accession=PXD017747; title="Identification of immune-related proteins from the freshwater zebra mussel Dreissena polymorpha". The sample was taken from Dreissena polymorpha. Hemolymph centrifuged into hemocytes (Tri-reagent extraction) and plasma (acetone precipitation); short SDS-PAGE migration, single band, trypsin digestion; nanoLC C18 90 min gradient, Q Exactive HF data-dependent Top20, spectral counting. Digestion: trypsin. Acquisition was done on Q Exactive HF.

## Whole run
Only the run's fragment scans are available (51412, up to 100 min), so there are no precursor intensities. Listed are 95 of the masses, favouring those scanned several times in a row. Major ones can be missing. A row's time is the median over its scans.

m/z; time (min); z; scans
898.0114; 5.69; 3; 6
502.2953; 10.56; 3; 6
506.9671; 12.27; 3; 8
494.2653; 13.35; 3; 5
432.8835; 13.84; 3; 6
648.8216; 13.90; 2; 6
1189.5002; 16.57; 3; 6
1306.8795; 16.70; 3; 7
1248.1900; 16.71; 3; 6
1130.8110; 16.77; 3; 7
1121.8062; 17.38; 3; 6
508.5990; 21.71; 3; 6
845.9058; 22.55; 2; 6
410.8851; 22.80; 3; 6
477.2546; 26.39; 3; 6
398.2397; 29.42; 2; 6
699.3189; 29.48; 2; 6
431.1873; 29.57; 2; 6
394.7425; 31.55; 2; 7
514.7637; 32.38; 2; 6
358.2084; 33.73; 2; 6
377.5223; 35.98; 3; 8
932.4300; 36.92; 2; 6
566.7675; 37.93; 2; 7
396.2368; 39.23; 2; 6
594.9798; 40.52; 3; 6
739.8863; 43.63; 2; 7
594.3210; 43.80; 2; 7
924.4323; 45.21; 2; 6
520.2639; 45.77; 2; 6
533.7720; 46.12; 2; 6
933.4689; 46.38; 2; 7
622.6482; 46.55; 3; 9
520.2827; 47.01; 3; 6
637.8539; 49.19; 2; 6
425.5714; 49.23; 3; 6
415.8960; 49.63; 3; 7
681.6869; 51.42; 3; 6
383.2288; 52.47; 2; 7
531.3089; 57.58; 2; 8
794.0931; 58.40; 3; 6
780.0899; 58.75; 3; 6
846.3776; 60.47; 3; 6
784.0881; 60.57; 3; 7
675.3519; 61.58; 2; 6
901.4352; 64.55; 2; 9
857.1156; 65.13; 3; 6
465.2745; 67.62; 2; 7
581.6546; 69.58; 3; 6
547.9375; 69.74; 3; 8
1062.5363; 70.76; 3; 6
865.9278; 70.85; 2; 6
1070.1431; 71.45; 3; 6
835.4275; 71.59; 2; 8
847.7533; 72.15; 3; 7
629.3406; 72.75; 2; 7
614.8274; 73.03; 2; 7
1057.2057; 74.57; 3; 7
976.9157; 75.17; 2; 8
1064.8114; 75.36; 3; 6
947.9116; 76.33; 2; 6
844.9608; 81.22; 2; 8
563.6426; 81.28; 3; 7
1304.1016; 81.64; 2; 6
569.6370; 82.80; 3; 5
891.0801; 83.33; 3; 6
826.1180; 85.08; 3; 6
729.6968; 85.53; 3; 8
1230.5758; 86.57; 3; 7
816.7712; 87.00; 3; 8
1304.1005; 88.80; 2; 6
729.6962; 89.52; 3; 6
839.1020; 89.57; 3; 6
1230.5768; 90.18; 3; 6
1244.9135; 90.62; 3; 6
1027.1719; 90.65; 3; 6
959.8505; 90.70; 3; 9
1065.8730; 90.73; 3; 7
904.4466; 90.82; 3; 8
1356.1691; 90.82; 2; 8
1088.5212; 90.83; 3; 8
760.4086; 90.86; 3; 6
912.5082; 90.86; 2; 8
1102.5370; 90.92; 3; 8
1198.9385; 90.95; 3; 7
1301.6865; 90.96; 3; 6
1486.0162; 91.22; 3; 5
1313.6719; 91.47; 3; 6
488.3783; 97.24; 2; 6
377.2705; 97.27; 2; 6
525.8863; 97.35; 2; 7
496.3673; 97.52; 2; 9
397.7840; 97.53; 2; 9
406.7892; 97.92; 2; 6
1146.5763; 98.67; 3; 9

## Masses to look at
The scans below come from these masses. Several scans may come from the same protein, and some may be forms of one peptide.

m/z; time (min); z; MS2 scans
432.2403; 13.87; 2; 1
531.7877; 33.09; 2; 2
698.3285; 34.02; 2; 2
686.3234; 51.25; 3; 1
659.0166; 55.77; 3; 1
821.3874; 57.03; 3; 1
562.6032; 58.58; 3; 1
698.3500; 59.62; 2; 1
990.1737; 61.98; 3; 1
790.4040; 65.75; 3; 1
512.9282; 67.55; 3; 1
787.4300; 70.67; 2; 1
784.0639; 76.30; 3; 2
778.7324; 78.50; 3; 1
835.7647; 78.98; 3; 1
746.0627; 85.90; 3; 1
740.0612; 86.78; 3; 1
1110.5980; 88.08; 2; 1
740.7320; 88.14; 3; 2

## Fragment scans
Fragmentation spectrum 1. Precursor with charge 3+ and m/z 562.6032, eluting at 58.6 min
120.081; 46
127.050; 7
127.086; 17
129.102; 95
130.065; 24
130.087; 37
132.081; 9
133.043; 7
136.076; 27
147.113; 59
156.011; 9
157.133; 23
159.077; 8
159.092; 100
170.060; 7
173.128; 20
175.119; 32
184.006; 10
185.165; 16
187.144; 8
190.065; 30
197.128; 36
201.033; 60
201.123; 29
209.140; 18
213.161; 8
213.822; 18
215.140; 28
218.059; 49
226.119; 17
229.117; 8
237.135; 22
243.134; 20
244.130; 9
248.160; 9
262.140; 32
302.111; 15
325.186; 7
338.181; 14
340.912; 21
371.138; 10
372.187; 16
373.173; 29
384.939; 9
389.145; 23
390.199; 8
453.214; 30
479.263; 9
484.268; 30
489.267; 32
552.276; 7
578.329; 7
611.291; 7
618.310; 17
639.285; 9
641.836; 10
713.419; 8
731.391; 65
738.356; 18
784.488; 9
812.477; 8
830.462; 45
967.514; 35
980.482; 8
Assignment: GC[+57.0215]WDSIHVIEVQDK 0.99
Protein: F-actin-capping protein subunit beta (DPMN_120165, A0A9D4GMS8)
Labelled peaks: 147.113 [y1+], 262.140 [y2+], 390.199 [y3+], 489.267 [y4+], 618.310 [y5+], 731.391 [y6+], 830.462 [y7+], 967.514 [y8+], 484.268 [y8++], 641.836 [y11++], 218.059 [b2+], 129.102 [y1-H2O+], 130.087 [y1-NH3+], 244.130 [y2-H2O+], 372.187 [y3-H2O+], 373.173 [y3-NH3+], 190.065 [a2+], 173.128 [int SI-CO], 185.165 [int VI-CO], 201.123 [int SI], 209.140 [int HV-CO], 213.161 [int VI], 215.140 [int IE-CO], 229.117 [int EV], 237.135 [int HV], 243.134 [int IE], 302.111 [int WD], 338.181 [int SIH], 371.138 [int WDS-H2O], 389.145 [int WDS], 479.263 [int HVIE], 133.043 [imm C(cam)], 159.092 [imm W]

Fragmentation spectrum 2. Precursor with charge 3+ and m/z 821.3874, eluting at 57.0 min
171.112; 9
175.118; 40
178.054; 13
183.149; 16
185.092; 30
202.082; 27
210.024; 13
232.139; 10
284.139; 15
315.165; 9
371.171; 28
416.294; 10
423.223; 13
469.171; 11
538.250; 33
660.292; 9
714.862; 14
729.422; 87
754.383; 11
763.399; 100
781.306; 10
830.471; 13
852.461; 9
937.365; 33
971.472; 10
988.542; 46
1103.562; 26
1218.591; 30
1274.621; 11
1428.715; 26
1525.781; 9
Assignment: SPWSNSYDPPLDDGTTPSEKLR 0.99
Protein: F-actin-capping protein subunit beta (DPMN_120165, A0A9D4GMS8)
Labelled peaks: 175.118 [y1+], 416.294 [y3+], 729.422 [y6+], 830.471 [y7+], 988.542 [y9+], 1103.562 [y10+], 1218.591 [y11+], 1428.715 [y13+], 714.862 [y13++], 1525.781 [y14+], 763.399 [y14++], 185.092 [b2+], 371.171 [b3+], 937.365 [b8+], 754.383 [y14-H2O++], 202.082 [int SN], 284.139 [int PW], 423.223 [int DPPL], 538.250 [int PPLDD]

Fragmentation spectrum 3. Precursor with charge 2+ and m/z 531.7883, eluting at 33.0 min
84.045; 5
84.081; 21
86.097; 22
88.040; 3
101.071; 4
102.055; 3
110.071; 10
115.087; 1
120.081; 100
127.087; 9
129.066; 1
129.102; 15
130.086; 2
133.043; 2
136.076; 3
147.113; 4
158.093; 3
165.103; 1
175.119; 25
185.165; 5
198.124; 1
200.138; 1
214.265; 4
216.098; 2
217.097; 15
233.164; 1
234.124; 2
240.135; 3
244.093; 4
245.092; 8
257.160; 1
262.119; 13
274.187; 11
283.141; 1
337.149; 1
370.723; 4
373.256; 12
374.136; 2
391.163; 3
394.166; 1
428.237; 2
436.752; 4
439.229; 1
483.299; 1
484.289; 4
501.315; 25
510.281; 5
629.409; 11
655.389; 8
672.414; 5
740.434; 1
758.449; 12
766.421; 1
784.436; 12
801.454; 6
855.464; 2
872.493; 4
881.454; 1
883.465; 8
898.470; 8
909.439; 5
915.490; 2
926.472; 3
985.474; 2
Assignment: FNEK[+43.0058]QVVR 0.90
Protein: Galectin (DPMN_130760, A0A9D4H5P5)
Labelled peaks: 175.119 [y1+], 274.187 [y2+], 373.256 [y3+], 501.315 [y4+], 672.414 [y5+], 801.454 [y6+], 262.119 [b2+], 391.163 [b3+], 158.093 [y1-NH3+], 257.160 [y2-NH3+], 484.289 [y4-NH3+], 655.389 [y5-NH3+], 784.436 [y6-NH3+], 898.470 [y7-NH3+], 245.092 [b2-NH3+], 374.136 [b3-NH3+], 337.149 [b5-NH3++], 234.124 [a2+], 216.098 [int NE-CO], 244.093 [int NE], 84.045 [imm E-H2O], 101.071 [imm Q], 102.055 [imm E], 120.081 [imm F]

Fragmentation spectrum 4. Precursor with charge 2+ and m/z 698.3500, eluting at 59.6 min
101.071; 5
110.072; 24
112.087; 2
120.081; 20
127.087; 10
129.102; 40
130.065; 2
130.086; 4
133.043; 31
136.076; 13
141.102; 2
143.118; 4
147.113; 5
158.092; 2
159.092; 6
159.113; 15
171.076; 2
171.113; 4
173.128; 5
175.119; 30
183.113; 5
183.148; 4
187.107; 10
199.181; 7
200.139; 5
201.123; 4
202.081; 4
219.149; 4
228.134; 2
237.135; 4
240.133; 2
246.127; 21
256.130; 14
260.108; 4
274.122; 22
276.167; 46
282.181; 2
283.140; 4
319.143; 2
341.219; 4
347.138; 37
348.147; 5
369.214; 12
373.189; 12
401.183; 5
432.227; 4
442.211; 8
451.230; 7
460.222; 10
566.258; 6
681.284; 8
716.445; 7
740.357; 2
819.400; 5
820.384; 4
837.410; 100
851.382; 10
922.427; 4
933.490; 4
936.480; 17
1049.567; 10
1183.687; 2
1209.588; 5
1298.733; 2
Assignment: SVC[+57.0215]LVPSYVDTR 0.99
Protein: Uncharacterized protein (DPMN_023157, A0A9D4RAG9)
Labelled peaks: 175.119 [y1+], 276.167 [y2+], 740.357 [y6+], 837.410 [y7+], 936.480 [y8+], 1049.567 [y9+], 1209.588 [y10+], 187.107 [b2+], 347.138 [b3+], 460.222 [b4+], 158.092 [y1-NH3+], 819.400 [y7-H2O+], 820.384 [y7-NH3+], 442.211 [b4-H2O+], 159.113 [a2+], 319.143 [a3+], 432.227 [a4+], 246.127 [int C[+57.0215]L-CO], 260.108 [int VC[+57.0215]], 274.122 [int C[+57.0215]L], 373.189 [int VC[+57.0215]L], 112.087 [imm R-NH3], 133.043 [imm C(cam)], 136.076 [imm Y]

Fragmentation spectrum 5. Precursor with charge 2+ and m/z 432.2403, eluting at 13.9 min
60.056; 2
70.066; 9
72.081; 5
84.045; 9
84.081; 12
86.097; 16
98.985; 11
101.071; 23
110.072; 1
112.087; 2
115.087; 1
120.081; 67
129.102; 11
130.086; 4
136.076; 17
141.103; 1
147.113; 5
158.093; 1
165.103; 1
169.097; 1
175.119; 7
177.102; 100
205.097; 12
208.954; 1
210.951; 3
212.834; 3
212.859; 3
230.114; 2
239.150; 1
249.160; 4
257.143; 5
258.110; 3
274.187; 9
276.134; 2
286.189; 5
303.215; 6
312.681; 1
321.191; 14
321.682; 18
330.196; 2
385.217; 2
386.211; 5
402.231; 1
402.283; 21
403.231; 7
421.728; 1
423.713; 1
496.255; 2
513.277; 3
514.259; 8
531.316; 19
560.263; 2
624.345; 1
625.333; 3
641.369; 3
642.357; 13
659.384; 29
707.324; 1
Assignment: GFQEVRK 0.80
Protein: CAP N-terminal domain-containing protein (DPMN_070863, A0A9D3Z251), if the peptide is right
Labelled peaks: 147.113 [y1+], 303.215 [y2+], 402.283 [y3+], 659.384 [y5+], 330.196 [y5++], 205.097 [b2+], 129.102 [y1-H2O+], 130.086 [y1-NH3+], 286.189 [y2-NH3+], 641.369 [y5-H2O+], 642.357 [y5-NH3+], 321.191 [y5-H2O++], 321.682 [y5-NH3++], 177.102 [a2+], 230.114 [int QE-CO], 258.110 [int QE], 276.134 [int FQ], 385.217 [int EVR], 513.277 [int QEVR], 72.081 [imm V], 84.045 [imm E-H2O], 84.081 [imm K-NH3], 101.071 [imm Q], 112.087 [imm R-NH3], 120.081 [imm F]

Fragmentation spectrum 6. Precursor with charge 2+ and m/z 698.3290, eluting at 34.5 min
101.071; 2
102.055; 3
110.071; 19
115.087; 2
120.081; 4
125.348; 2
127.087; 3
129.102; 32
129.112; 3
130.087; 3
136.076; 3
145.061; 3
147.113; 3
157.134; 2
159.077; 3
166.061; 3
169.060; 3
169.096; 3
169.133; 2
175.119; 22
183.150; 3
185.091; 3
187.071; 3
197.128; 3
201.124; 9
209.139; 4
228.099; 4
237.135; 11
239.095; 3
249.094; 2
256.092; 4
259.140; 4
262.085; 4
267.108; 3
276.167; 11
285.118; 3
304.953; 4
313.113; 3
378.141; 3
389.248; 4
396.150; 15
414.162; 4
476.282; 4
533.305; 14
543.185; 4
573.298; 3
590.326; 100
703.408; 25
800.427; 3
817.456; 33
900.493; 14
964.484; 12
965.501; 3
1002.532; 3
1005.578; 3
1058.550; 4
Assignment: EGSGTM[+15.9949]NLGGSLTR 0.99
Protein: F-actin-capping protein subunit beta (DPMN_120165, A0A9D4GMS8)
Labelled peaks: 175.119 [y1+], 276.167 [y2+], 389.248 [y3+], 476.282 [y4+], 533.305 [y5+], 590.326 [y6+], 703.408 [y7+], 817.456 [y8+], 964.484 [y9+], 187.071 [b2+], 259.140 [y2-NH3+], 573.298 [y6-NH3+], 800.427 [y8-NH3+], 900.493 [y9-CH4SO+], 169.060 [b2-H2O+], 256.092 [b3-H2O+], 313.113 [b4-H2O+], 414.162 [b5-H2O+], 102.055 [a1+], 159.077 [a2+], 145.061 [int GS], 201.124 [int SL], 262.085 [int M[+15.9949]N], 129.112 [imm R]

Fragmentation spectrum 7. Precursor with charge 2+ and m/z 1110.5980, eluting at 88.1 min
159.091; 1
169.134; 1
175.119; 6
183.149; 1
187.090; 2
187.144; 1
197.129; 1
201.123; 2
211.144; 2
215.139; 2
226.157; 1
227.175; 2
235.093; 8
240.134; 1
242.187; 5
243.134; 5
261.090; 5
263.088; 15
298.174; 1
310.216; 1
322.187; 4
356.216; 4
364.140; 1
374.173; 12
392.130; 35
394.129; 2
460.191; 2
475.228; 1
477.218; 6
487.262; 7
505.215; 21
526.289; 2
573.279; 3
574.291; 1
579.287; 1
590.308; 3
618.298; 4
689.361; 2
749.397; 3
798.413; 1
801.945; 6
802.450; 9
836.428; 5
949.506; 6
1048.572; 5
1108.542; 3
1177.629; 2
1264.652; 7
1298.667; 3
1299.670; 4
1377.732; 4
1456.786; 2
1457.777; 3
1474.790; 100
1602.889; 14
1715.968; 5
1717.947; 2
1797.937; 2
Assignment: MMELLKPLSEVISGIQEFR 0.99
Protein: CAP N-terminal domain-containing protein (DPMN_070863, A0A9D3Z251)
Labelled peaks: 175.119 [y1+], 322.187 [y2+], 579.287 [y4+], 749.397 [y6+], 836.428 [y7+], 949.506 [y8+], 1048.572 [y9+], 1177.629 [y10+], 1264.652 [y11+], 1377.732 [y12+], 1474.790 [y13+], 1602.889 [y14+], 801.945 [y14++], 1715.968 [y15+], 263.088 [b2+], 392.130 [b3+], 505.215 [b4+], 618.298 [b5+], 1456.786 [y13-H2O+], 1457.777 [y13-NH3+], 235.093 [a2+], 364.140 [a3+], 477.218 [a4+], 590.308 [a5+], 183.149 [int PL-CO], 201.123 [int LS], 211.144 [int PL], 215.139 [int EL-CO], 226.157 [int KP], 227.175 [int LL], 242.187 [int LK], 243.134 [int EL], 261.090 [int ME], 298.174 [int PLS], 356.216 [int ELL], 374.173 [int MEL], 526.289 [int PLSEV], 802.450 [y14++ M+1]

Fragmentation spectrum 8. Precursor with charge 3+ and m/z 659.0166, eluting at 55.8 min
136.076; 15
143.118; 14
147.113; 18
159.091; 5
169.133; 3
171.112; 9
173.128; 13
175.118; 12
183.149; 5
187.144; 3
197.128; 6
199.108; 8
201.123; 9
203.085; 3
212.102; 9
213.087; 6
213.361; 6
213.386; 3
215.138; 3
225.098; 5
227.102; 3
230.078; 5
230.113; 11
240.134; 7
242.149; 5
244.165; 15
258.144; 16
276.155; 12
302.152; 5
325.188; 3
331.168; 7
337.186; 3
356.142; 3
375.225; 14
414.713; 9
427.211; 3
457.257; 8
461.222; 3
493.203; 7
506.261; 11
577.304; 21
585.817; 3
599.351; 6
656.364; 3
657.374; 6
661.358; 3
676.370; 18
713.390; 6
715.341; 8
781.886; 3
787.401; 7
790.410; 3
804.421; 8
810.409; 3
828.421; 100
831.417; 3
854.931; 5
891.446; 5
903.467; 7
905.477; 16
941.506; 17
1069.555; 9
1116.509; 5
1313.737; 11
Assignment: LSRELGGDLQTQVAMVEK as its M+1 isotope 0.99
Protein: CAP N-terminal domain-containing protein (DPMN_070863, A0A9D3Z251)
Labelled peaks: 147.113 [y1+], 276.155 [y2+], 375.225 [y3+], 506.261 [y4+], 577.304 [y5+], 676.370 [y6+], 804.421 [y7+], 905.477 [y8+], 201.123 [b2+], 599.351 [b5+], 656.364 [b6+], 713.390 [b7+], 828.421 [b8+], 414.713 [b8++], 941.506 [b9+], 1069.555 [b10+], 585.817 [b11++], 258.144 [y2-H2O+], 787.401 [y7-NH3+], 810.409 [b8-H2O+], 173.128 [a2+], 143.118 [int LG-CO], 171.112 [int LG], 203.085 [int AM], 212.102 [int QT-H2O], 230.078 [int GGD], 230.113 [int QT], 242.149 [int LQ], 302.152 [int VAM]

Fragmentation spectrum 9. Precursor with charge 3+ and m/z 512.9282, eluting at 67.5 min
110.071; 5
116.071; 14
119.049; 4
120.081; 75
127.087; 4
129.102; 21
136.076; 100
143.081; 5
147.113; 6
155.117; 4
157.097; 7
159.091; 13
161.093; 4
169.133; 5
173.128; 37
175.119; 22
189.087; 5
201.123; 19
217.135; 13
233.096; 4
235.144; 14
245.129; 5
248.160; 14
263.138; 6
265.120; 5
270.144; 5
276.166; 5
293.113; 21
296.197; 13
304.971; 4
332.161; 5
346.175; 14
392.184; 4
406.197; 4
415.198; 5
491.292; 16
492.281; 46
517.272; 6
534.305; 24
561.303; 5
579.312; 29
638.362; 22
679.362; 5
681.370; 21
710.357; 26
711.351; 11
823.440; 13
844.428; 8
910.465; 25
Assignment: STVYEIYFSK[+43.0058]TR 0.90
Protein: F-actin-capping protein subunit beta (DPMN_120165, A0A9D4GMS8)
Labelled peaks: 175.119 [y1+], 276.166 [y2+], 534.305 [y4+], 681.370 [y5+], 844.428 [y6+], 189.087 [b2+], 517.272 [y4-NH3+], 270.144 [b3-H2O+], 161.093 [a2+], 392.184 [int VYE], 406.197 [int YEI], 120.081 [imm F], 136.076 [imm Y]

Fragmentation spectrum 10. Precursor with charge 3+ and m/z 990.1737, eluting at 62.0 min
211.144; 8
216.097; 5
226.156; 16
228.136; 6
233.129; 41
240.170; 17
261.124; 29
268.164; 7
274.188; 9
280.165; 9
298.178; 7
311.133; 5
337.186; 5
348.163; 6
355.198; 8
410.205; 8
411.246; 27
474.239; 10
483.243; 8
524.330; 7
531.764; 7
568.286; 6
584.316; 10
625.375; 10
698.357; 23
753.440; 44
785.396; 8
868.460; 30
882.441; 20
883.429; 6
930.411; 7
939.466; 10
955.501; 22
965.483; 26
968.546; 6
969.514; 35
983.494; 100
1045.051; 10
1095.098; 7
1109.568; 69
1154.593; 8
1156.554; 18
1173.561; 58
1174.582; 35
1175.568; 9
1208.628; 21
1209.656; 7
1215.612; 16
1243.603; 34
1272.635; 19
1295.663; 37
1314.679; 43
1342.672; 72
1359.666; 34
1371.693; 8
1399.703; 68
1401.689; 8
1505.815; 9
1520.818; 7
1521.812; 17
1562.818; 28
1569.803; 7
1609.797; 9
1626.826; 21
Assignment: [+42.0106]-ANTVRNPSTPYVGPISVGM[+15.9949]TDGATIHVR 0.99
Protein: Galectin (DPMN_130760, A0A9D4H5P5)
Labelled peaks: 274.188 [y2+], 411.246 [y3+], 524.330 [y4+], 625.375 [y5+], 753.440 [y7+], 868.460 [y8+], 969.514 [y9+], 1173.561 [y11+], 1272.635 [y12+], 1359.666 [y13+], 1569.803 [y15+], 785.396 [y15++], 1626.826 [y16+], 584.316 [b5+], 698.357 [b6+], 882.441 [b8+], 983.494 [b9+], 1243.603 [b11+], 1342.672 [b12+], 1399.703 [b13+], 1109.568 [y11-CH4SO+], 1156.554 [y11-NH3+], 1295.663 [y13-CH4SO+], 1505.815 [y15-CH4SO+], 1562.818 [y16-CH4SO+], 1609.797 [y16-NH3+], 311.133 [b3-H2O+], 410.205 [b4-H2O+], 965.483 [b9-H2O+], 483.243 [b9-H2O++], 531.764 [b10-H2O++], 1215.612 [a11+], 1314.679 [a12+], 1371.693 [a13+], 211.144 [int PI], 216.097 [int NT], 233.129 [int PY-CO], 261.124 [int PY], 268.164 [int GPI], 280.165 [int PIS-H2O], 298.178 [int PIS], 355.198 [int GPIS]

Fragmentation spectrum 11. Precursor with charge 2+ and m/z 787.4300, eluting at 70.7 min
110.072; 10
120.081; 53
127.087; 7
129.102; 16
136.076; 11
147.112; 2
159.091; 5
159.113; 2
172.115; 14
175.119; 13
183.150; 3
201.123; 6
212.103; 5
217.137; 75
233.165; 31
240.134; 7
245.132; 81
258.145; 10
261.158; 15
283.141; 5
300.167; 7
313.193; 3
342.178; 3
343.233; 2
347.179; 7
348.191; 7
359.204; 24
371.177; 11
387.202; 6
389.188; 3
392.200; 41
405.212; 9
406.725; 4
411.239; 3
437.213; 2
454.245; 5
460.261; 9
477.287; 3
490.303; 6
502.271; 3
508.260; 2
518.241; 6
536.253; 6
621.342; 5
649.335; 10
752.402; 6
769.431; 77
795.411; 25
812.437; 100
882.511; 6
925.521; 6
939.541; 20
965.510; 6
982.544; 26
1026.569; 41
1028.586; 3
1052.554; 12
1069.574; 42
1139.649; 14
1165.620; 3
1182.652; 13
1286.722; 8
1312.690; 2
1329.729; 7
Assignment: MIFISGIPNAK[+43.0058]PSR 0.85
Protein: Galectin (DPMN_130760, A0A9D4H5P5)
Labelled peaks: 175.119 [y1+], 359.204 [y3+], 812.437 [y7+], 406.725 [y7++], 925.521 [y8+], 982.544 [y9+], 1069.574 [y10+], 1182.652 [y11+], 1329.729 [y12+], 245.132 [b2+], 392.200 [b3+], 649.335 [b6+], 342.178 [y3-NH3+], 795.411 [y7-NH3+], 965.510 [y9-NH3+], 1052.554 [y10-NH3+], 1165.620 [y11-NH3+], 217.137 [a2+], 621.342 [a6+], 201.123 [int IS], 212.103 [int PN], 233.165 [int IF-CO], 240.134 [int ISG-H2O], 258.145 [int ISG], 261.158 [int IF], 283.141 [int PNA], 348.191 [int FIS], 405.212 [int FISG], 120.081 [imm F]

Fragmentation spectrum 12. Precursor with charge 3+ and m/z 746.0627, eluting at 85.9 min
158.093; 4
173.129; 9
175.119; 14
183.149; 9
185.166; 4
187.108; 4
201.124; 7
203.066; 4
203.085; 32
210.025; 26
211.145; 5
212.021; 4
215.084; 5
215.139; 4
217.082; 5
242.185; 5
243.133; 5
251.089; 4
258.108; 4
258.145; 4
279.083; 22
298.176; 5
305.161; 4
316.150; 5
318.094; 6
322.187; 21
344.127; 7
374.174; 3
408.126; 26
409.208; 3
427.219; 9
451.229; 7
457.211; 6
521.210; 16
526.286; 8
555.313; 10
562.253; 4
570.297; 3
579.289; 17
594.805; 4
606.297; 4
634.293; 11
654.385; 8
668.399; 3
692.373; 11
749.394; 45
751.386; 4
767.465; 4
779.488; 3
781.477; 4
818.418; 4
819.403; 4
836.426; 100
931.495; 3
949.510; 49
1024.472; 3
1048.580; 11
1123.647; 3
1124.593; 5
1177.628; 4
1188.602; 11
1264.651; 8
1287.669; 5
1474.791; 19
Against scan 7, this peptide measures about 15.98 Da heavier. The peaks in common include scan 7's y4+, y6+, y7+, y8+, y9+, y10+, y11+ and y13+. Shifted by that mass: scan 7's b3+ to 408.126, b4+ to 521.210, b5+ to 634.293.
Assignment: MM[+15.9949]ELLKPLSEVISGIQEFR 0.55; alternatively M[+15.9949]MELLKPLSEVISGIQEFR 0.40
Localization is not certain.
Protein: CAP N-terminal domain-containing protein (DPMN_070863, A0A9D3Z251)
Labelled peaks (first sequence): 175.119 [y1+], 322.187 [y2+], 451.229 [y3+], 579.289 [y4+], 692.373 [y5+], 749.394 [y6+], 836.426 [y7+], 949.510 [y8+], 1048.580 [y9+], 1177.628 [y10+], 1264.651 [y11+], 1474.791 [y13+], 279.083 [b2+], 408.126 [b3+], 521.210 [b4+], 634.293 [b5+], 1188.602 [b10+], 594.805 [b10++], 1287.669 [b11+], 158.093 [y1-NH3+], 305.161 [y2-NH3+], 818.418 [y7-H2O+], 819.403 [y7-NH3+], 931.495 [y8-H2O+], 215.084 [b2-CH4SO+], 344.127 [b3-CH4SO+], 457.211 [b4-CH4SO+], 570.297 [b5-CH4SO+], 251.089 [a2+], 606.297 [a5+], 173.129 [int LS-CO], 183.149 [int PL-CO], 201.124 [int LS], 211.145 [int PL], 215.139 [int EL-CO], 217.082 [int SE], 242.185 [int LK], 243.133 [int EL], 258.108 [int QE], 258.145 [int ISG], 298.176 [int PLS], 316.150 [int SEV], 427.219 [int PLSE], 526.286 [int PLSEV]

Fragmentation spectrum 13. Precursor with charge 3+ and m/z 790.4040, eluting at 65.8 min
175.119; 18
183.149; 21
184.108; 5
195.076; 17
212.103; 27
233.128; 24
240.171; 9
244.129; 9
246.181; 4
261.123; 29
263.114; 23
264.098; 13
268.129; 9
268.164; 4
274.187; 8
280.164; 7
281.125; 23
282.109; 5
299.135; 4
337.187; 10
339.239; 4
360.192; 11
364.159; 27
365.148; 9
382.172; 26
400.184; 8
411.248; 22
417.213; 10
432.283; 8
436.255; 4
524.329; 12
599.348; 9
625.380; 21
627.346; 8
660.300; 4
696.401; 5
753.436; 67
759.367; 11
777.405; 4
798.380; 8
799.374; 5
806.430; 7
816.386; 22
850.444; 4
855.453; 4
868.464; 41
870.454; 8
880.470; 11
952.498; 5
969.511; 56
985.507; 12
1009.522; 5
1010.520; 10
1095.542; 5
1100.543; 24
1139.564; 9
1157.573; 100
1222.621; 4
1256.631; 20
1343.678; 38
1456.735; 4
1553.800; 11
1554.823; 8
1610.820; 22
Relative to scan 10, the neutral mass is about 599.31 Da lighter. The peaks in common include that scan's y2+, y3+, y4+, y5+, y7+, y8+ and y9+.
Assignment: NPSTPYVGPISVGMTDGATIHVR 0.98
Protein: Galectin (DPMN_130760, A0A9D4H5P5)
Labelled peaks: 175.119 [y1+], 274.187 [y2+], 411.248 [y3+], 524.329 [y4+], 625.380 [y5+], 753.436 [y7+], 868.464 [y8+], 969.511 [y9+], 1100.543 [y10+], 1157.573 [y11+], 1256.631 [y12+], 1343.678 [y13+], 1456.735 [y14+], 1553.800 [y15+], 777.405 [y15++], 1610.820 [y16+], 855.453 [y17++], 985.507 [y19++], 212.103 [b2+], 299.135 [b3+], 400.184 [b4+], 660.300 [b6+], 759.367 [b7+], 816.386 [b8+], 850.444 [y8-H2O+], 952.498 [y9-NH3+], 1139.564 [y11-H2O+], 195.076 [b2-NH3+], 281.125 [b3-H2O+], 282.109 [b3-NH3+], 382.172 [b4-H2O+], 798.380 [b8-H2O+], 799.374 [b8-NH3+], 1095.542 [b11-H2O+], 184.108 [a2+], 233.128 [int PY-CO], 244.129 [int SVG], 261.123 [int PY], 268.164 [int GPI], 360.192 [int PYV], 417.213 [int PYVG], 627.346 [int PYVGPI]

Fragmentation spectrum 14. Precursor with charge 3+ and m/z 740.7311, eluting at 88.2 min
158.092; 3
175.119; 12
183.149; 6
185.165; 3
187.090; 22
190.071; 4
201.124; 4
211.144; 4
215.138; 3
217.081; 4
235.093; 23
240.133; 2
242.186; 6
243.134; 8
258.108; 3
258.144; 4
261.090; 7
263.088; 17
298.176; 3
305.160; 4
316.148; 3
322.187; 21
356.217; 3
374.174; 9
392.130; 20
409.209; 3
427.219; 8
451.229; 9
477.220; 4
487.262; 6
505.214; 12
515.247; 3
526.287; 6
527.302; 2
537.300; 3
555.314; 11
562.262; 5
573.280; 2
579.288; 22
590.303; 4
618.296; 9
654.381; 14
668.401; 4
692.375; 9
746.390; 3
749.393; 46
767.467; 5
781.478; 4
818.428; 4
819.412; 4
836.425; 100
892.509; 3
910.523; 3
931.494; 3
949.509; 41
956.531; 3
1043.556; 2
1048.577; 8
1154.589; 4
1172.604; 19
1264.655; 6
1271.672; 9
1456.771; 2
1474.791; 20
Same neutral mass as scan 7, in a different charge state and at about the same time. Shared peaks include scan 7's y2+, y4+, y6+, y7+, y8+, y9+, y11+ and y13+.
Assignment: MMELLKPLSEVISGIQEFR 0.99
Protein: CAP N-terminal domain-containing protein (DPMN_070863, A0A9D3Z251)
Labelled peaks: 175.119 [y1+], 322.187 [y2+], 451.229 [y3+], 579.288 [y4+], 692.375 [y5+], 749.393 [y6+], 836.425 [y7+], 949.509 [y8+], 1048.577 [y9+], 1264.655 [y11+], 1474.791 [y13+], 263.088 [b2+], 392.130 [b3+], 505.214 [b4+], 618.296 [b5+], 746.390 [b6+], 956.531 [b8+], 1043.556 [b9+], 1172.604 [b10+], 1271.672 [b11+], 158.092 [y1-NH3+], 305.160 [y2-NH3+], 562.262 [y4-NH3+], 931.494 [y8-H2O+], 1456.771 [y13-H2O+], 1154.589 [b10-H2O+], 235.093 [a2+], 477.220 [a4+], 590.303 [a5+], 183.149 [int PL-CO], 201.124 [int LS], 211.144 [int PL], 215.138 [int EL-CO], 217.081 [int SE], 240.133 [int ISG-H2O], 242.186 [int LK], 243.134 [int EL], 258.108 [int QE], 258.144 [int ISG], 261.090 [int ME], 298.176 [int PLS], 316.148 [int SEV], 356.217 [int ELL], 374.174 [int MEL], 427.219 [int PLSE], 487.262 [int MELL], 526.287 [int PLSEV]

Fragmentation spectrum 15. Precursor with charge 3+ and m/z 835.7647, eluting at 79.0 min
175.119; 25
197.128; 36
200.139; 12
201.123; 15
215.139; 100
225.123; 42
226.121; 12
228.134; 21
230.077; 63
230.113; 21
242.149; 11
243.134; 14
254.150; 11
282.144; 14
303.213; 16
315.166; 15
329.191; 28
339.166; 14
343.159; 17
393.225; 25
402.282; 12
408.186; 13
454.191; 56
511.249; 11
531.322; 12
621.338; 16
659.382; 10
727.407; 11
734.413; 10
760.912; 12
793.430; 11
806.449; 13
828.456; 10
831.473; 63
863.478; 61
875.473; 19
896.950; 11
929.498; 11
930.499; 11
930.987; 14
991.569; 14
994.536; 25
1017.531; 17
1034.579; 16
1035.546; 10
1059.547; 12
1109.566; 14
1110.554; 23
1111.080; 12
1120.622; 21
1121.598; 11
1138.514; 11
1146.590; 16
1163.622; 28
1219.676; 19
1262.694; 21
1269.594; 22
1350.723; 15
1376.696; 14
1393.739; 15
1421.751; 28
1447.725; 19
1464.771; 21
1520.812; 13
Assignment: unassigned

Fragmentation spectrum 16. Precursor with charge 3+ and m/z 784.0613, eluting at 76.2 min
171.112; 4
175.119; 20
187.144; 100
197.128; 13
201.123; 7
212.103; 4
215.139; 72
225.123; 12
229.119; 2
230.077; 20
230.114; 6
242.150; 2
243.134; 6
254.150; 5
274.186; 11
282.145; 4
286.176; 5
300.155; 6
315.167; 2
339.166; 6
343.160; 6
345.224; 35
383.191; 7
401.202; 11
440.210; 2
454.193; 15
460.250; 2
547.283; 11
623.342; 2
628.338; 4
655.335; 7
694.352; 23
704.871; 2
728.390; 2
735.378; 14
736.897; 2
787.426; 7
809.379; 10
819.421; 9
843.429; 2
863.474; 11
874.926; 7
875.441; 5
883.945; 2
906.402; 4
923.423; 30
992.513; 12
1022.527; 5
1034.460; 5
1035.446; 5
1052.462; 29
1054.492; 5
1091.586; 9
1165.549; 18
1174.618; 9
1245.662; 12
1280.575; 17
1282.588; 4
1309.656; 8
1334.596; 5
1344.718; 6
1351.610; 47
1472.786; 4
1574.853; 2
Assignment: ELGGDLQTQVAM[+15.9949]VEKGFQEVR 0.99
Protein: CAP N-terminal domain-containing protein (DPMN_070863, A0A9D3Z251)
Labelled peaks: 175.119 [y1+], 274.186 [y2+], 735.378 [y6+], 863.474 [y7+], 992.513 [y8+], 1091.586 [y9+], 1309.656 [y11+], 655.335 [y11++], 704.871 [y12++], 819.421 [y14++], 243.134 [b2+], 300.155 [b3+], 1174.618 [y10-CH4SO+], 1245.662 [y11-CH4SO+], 1344.718 [y12-CH4SO+], 1472.786 [y13-CH4SO+], 787.426 [y14-CH4SO++], 225.123 [b2-H2O+], 282.145 [b3-H2O+], 339.166 [b4-H2O+], 454.193 [b5-H2O+], 215.139 [a2+], 230.077 [int GGD], 315.167 [int EKG], 343.160 [int LGGD]

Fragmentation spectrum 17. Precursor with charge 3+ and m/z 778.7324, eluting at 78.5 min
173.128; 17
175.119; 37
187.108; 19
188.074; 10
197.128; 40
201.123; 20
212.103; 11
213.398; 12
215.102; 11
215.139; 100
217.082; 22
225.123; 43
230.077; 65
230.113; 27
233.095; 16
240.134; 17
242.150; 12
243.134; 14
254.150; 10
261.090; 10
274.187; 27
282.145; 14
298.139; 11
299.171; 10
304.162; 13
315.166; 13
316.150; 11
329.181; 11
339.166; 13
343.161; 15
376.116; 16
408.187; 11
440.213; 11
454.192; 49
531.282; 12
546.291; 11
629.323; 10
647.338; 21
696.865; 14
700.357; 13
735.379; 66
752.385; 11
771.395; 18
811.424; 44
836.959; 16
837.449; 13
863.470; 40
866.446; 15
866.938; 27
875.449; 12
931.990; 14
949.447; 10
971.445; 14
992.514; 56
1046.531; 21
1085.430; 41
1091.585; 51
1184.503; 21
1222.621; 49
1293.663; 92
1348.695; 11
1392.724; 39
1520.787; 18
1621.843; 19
Relative to scan 16, this peptide measures about 15.99 Da lighter. Recurring here: that scan's b2+, y1+, y2+, y6+, y7+, y8+ and y9+. Moved by the same mass, divided by the ion's charge: scan 16's y11+ to 1293.663, y11++ to 647.338, y12++ to 696.865, y14++ to 811.424.
Assignment: ELGGDLQTQVAMVEKGFQEVR 0.99
Protein: CAP N-terminal domain-containing protein (DPMN_070863, A0A9D3Z251)
Labelled peaks: 175.119 [y1+], 274.187 [y2+], 531.282 [y4+], 735.379 [y6+], 863.470 [y7+], 992.514 [y8+], 1091.585 [y9+], 546.291 [y9++], 1222.621 [y10+], 1293.663 [y11+], 647.338 [y11++], 1392.724 [y12+], 696.865 [y12++], 1520.787 [y13+], 1621.843 [y14+], 811.424 [y14++], 875.449 [y15++], 931.990 [y16++], 1046.531 [y19++], 243.134 [b2+], 752.385 [y13-NH3++], 866.446 [y15-H2O++], 866.938 [y15-NH3++], 225.123 [b2-H2O+], 282.145 [b3-H2O+], 339.166 [b4-H2O+], 454.192 [b5-H2O+], 215.139 [a2+], 212.103 [int QT-H2O], 230.077 [int GGD], 230.113 [int QT], 242.150 [int LQ], 299.171 [int QVA], 315.166 [int EKG], 329.181 [int TQV], 343.161 [int LGGD]

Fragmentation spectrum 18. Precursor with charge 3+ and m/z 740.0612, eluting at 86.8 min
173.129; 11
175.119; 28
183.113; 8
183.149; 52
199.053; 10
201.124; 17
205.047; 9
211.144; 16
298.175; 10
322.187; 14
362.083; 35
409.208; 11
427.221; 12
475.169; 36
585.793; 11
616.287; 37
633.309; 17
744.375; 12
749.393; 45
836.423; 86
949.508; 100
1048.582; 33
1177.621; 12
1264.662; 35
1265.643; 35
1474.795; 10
Against scan 14, the neutral mass is about 2.01 Da lighter. Shared peaks include that scan's y1+, y2+, y6+, y7+, y8+, y9+, y11+ and y13+. Shifted by that mass: that scan's b5+ to 616.287, b6+ to 744.375.
Assignment: M[+15.9949]ME[-18.0106]LLKPLSEVISGIQEFR 0.50; alternatively MM[+15.9949]E[-18.0106]LLKPLSEVISGIQEFR 0.30
Localization is not certain.
Protein: CAP N-terminal domain-containing protein (DPMN_070863, A0A9D3Z251)
Labelled peaks (first sequence): 175.119 [y1+], 322.187 [y2+], 749.393 [y6+], 836.423 [y7+], 949.508 [y8+], 1048.582 [y9+], 1177.621 [y10+], 1264.662 [y11+], 1474.795 [y13+], 616.287 [b5+], 744.375 [b6+], 585.793 [b10++], 173.129 [int LS-CO], 183.113 [int LS-H2O], 183.149 [int PL-CO], 201.124 [int LS], 211.144 [int PL], 298.175 [int PLS], 427.221 [int PLSE]

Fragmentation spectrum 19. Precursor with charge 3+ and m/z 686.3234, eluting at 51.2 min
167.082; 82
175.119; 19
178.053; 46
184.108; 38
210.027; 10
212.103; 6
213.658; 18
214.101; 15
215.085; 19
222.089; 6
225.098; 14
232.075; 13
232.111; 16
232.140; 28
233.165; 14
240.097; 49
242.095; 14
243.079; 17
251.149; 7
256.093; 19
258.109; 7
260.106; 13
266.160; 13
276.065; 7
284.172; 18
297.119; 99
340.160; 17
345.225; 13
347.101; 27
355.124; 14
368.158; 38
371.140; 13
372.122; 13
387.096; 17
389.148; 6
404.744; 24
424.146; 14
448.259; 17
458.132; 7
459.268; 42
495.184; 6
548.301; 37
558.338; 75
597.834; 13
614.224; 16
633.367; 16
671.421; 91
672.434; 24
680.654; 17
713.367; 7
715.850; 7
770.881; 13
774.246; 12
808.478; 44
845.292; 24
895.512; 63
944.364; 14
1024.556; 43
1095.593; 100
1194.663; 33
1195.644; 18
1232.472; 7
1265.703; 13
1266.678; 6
Assignment: QMEQDC[+57.0215]AVAESHLVNIGR 0.99
Protein: F-actin-capping protein subunit beta (DPMN_120165, A0A9D4GMS8)
Labelled peaks: 175.119 [y1+], 232.140 [y2+], 345.225 [y3+], 459.268 [y4+], 558.338 [y5+], 671.421 [y6+], 808.478 [y7+], 404.744 [y7++], 895.512 [y8+], 448.259 [y8++], 1024.556 [y9+], 1095.593 [y10+], 548.301 [y10++], 1194.663 [y11+], 597.834 [y11++], 1265.703 [y12+], 713.367 [y13++], 770.881 [y14++], 260.106 [b2+], 389.148 [b3+], 242.095 [b2-H2O+], 243.079 [b2-NH3+], 371.140 [b3-H2O+], 372.122 [b3-NH3+], 614.224 [b5-H2O+], 845.292 [b7-H2O+], 944.364 [b8-H2O+], 232.111 [a2+], 680.654 [p-NH3+++], 225.098 [int SH], 232.075 [int C[+57.0215]A], 240.097 [int EQ-H2O], 251.149 [int HL], 258.109 [int EQ], 276.065 [int DC[+57.0215]], 347.101 [int DC[+57.0215]A]

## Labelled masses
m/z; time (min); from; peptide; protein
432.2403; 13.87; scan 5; GFQEVRK (uncertain); CAP N-terminal domain-containing protein (A0A9D3Z251), if the peptide is right
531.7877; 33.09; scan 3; FNEK[+43.0058]QVVR; Galectin (A0A9D4H5P5)
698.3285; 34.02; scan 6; EGSGTM[+15.9949]NLGGSLTR; F-actin-capping protein subunit beta (A0A9D4GMS8)
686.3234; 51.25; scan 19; QMEQDC[+57.0215]AVAESHLVNIGR; F-actin-capping protein subunit beta (A0A9D4GMS8)
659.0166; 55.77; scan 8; LSRELGGDLQTQVAMVEK as its M+1 isotope; CAP N-terminal domain-containing protein (A0A9D3Z251)
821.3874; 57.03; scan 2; SPWSNSYDPPLDDGTTPSEKLR; F-actin-capping protein subunit beta (A0A9D4GMS8)
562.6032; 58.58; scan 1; GC[+57.0215]WDSIHVIEVQDK; F-actin-capping protein subunit beta (A0A9D4GMS8)
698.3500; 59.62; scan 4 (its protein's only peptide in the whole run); SVC[+57.0215]LVPSYVDTR; Uncharacterized protein (A0A9D4RAG9) (rests on one peptide)
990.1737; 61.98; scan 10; [+42.0106]-ANTVRNPSTPYVGPISVGM[+15.9949]TDGATIHVR; Galectin (A0A9D4H5P5)
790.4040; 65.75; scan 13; NPSTPYVGPISVGMTDGATIHVR; Galectin (A0A9D4H5P5)
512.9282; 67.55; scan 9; STVYEIYFSK[+43.0058]TR; F-actin-capping protein subunit beta (A0A9D4GMS8)
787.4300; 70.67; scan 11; MIFISGIPNAK[+43.0058]PSR; Galectin (A0A9D4H5P5)
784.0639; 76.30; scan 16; ELGGDLQTQVAM[+15.9949]VEKGFQEVR; CAP N-terminal domain-containing protein (A0A9D3Z251)
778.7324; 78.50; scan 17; ELGGDLQTQVAMVEKGFQEVR; CAP N-terminal domain-containing protein (A0A9D3Z251)
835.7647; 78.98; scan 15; unassigned; -
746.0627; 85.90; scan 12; MM[+15.9949]ELLKPLSEVISGIQEFR (site uncertain); CAP N-terminal domain-containing protein (A0A9D3Z251)
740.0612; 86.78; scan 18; M[+15.9949]ME[-18.0106]LLKPLSEVISGIQEFR (site uncertain); CAP N-terminal domain-containing protein (A0A9D3Z251)
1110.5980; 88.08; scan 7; MMELLKPLSEVISGIQEFR; CAP N-terminal domain-containing protein (A0A9D3Z251)
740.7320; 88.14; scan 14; MMELLKPLSEVISGIQEFR; CAP N-terminal domain-containing protein (A0A9D3Z251)

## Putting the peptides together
- Scans 1, 2, 6, 9 and 19: 5 peptides of F-actin-capping protein subunit beta (DPMN_120165, A0A9D4GMS8). These scans cover residues 73-94, 146-159, 182-213 and 224-235 of its 271 residues.
- Scans 3, 10, 11 and 13: 4 peptides of Galectin (DPMN_130760, A0A9D4H5P5). These scans cover residues 2-29, 63-70 and 185-198 of its 307 residues.
- Scans 7, 8, 12, 14, 16, 17 and 18: 3 peptides of CAP N-terminal domain-containing protein (DPMN_070863, A0A9D3Z251). These scans cover residues 227-250 and 267-285 of its 519 residues. Scan 5 may belong here too.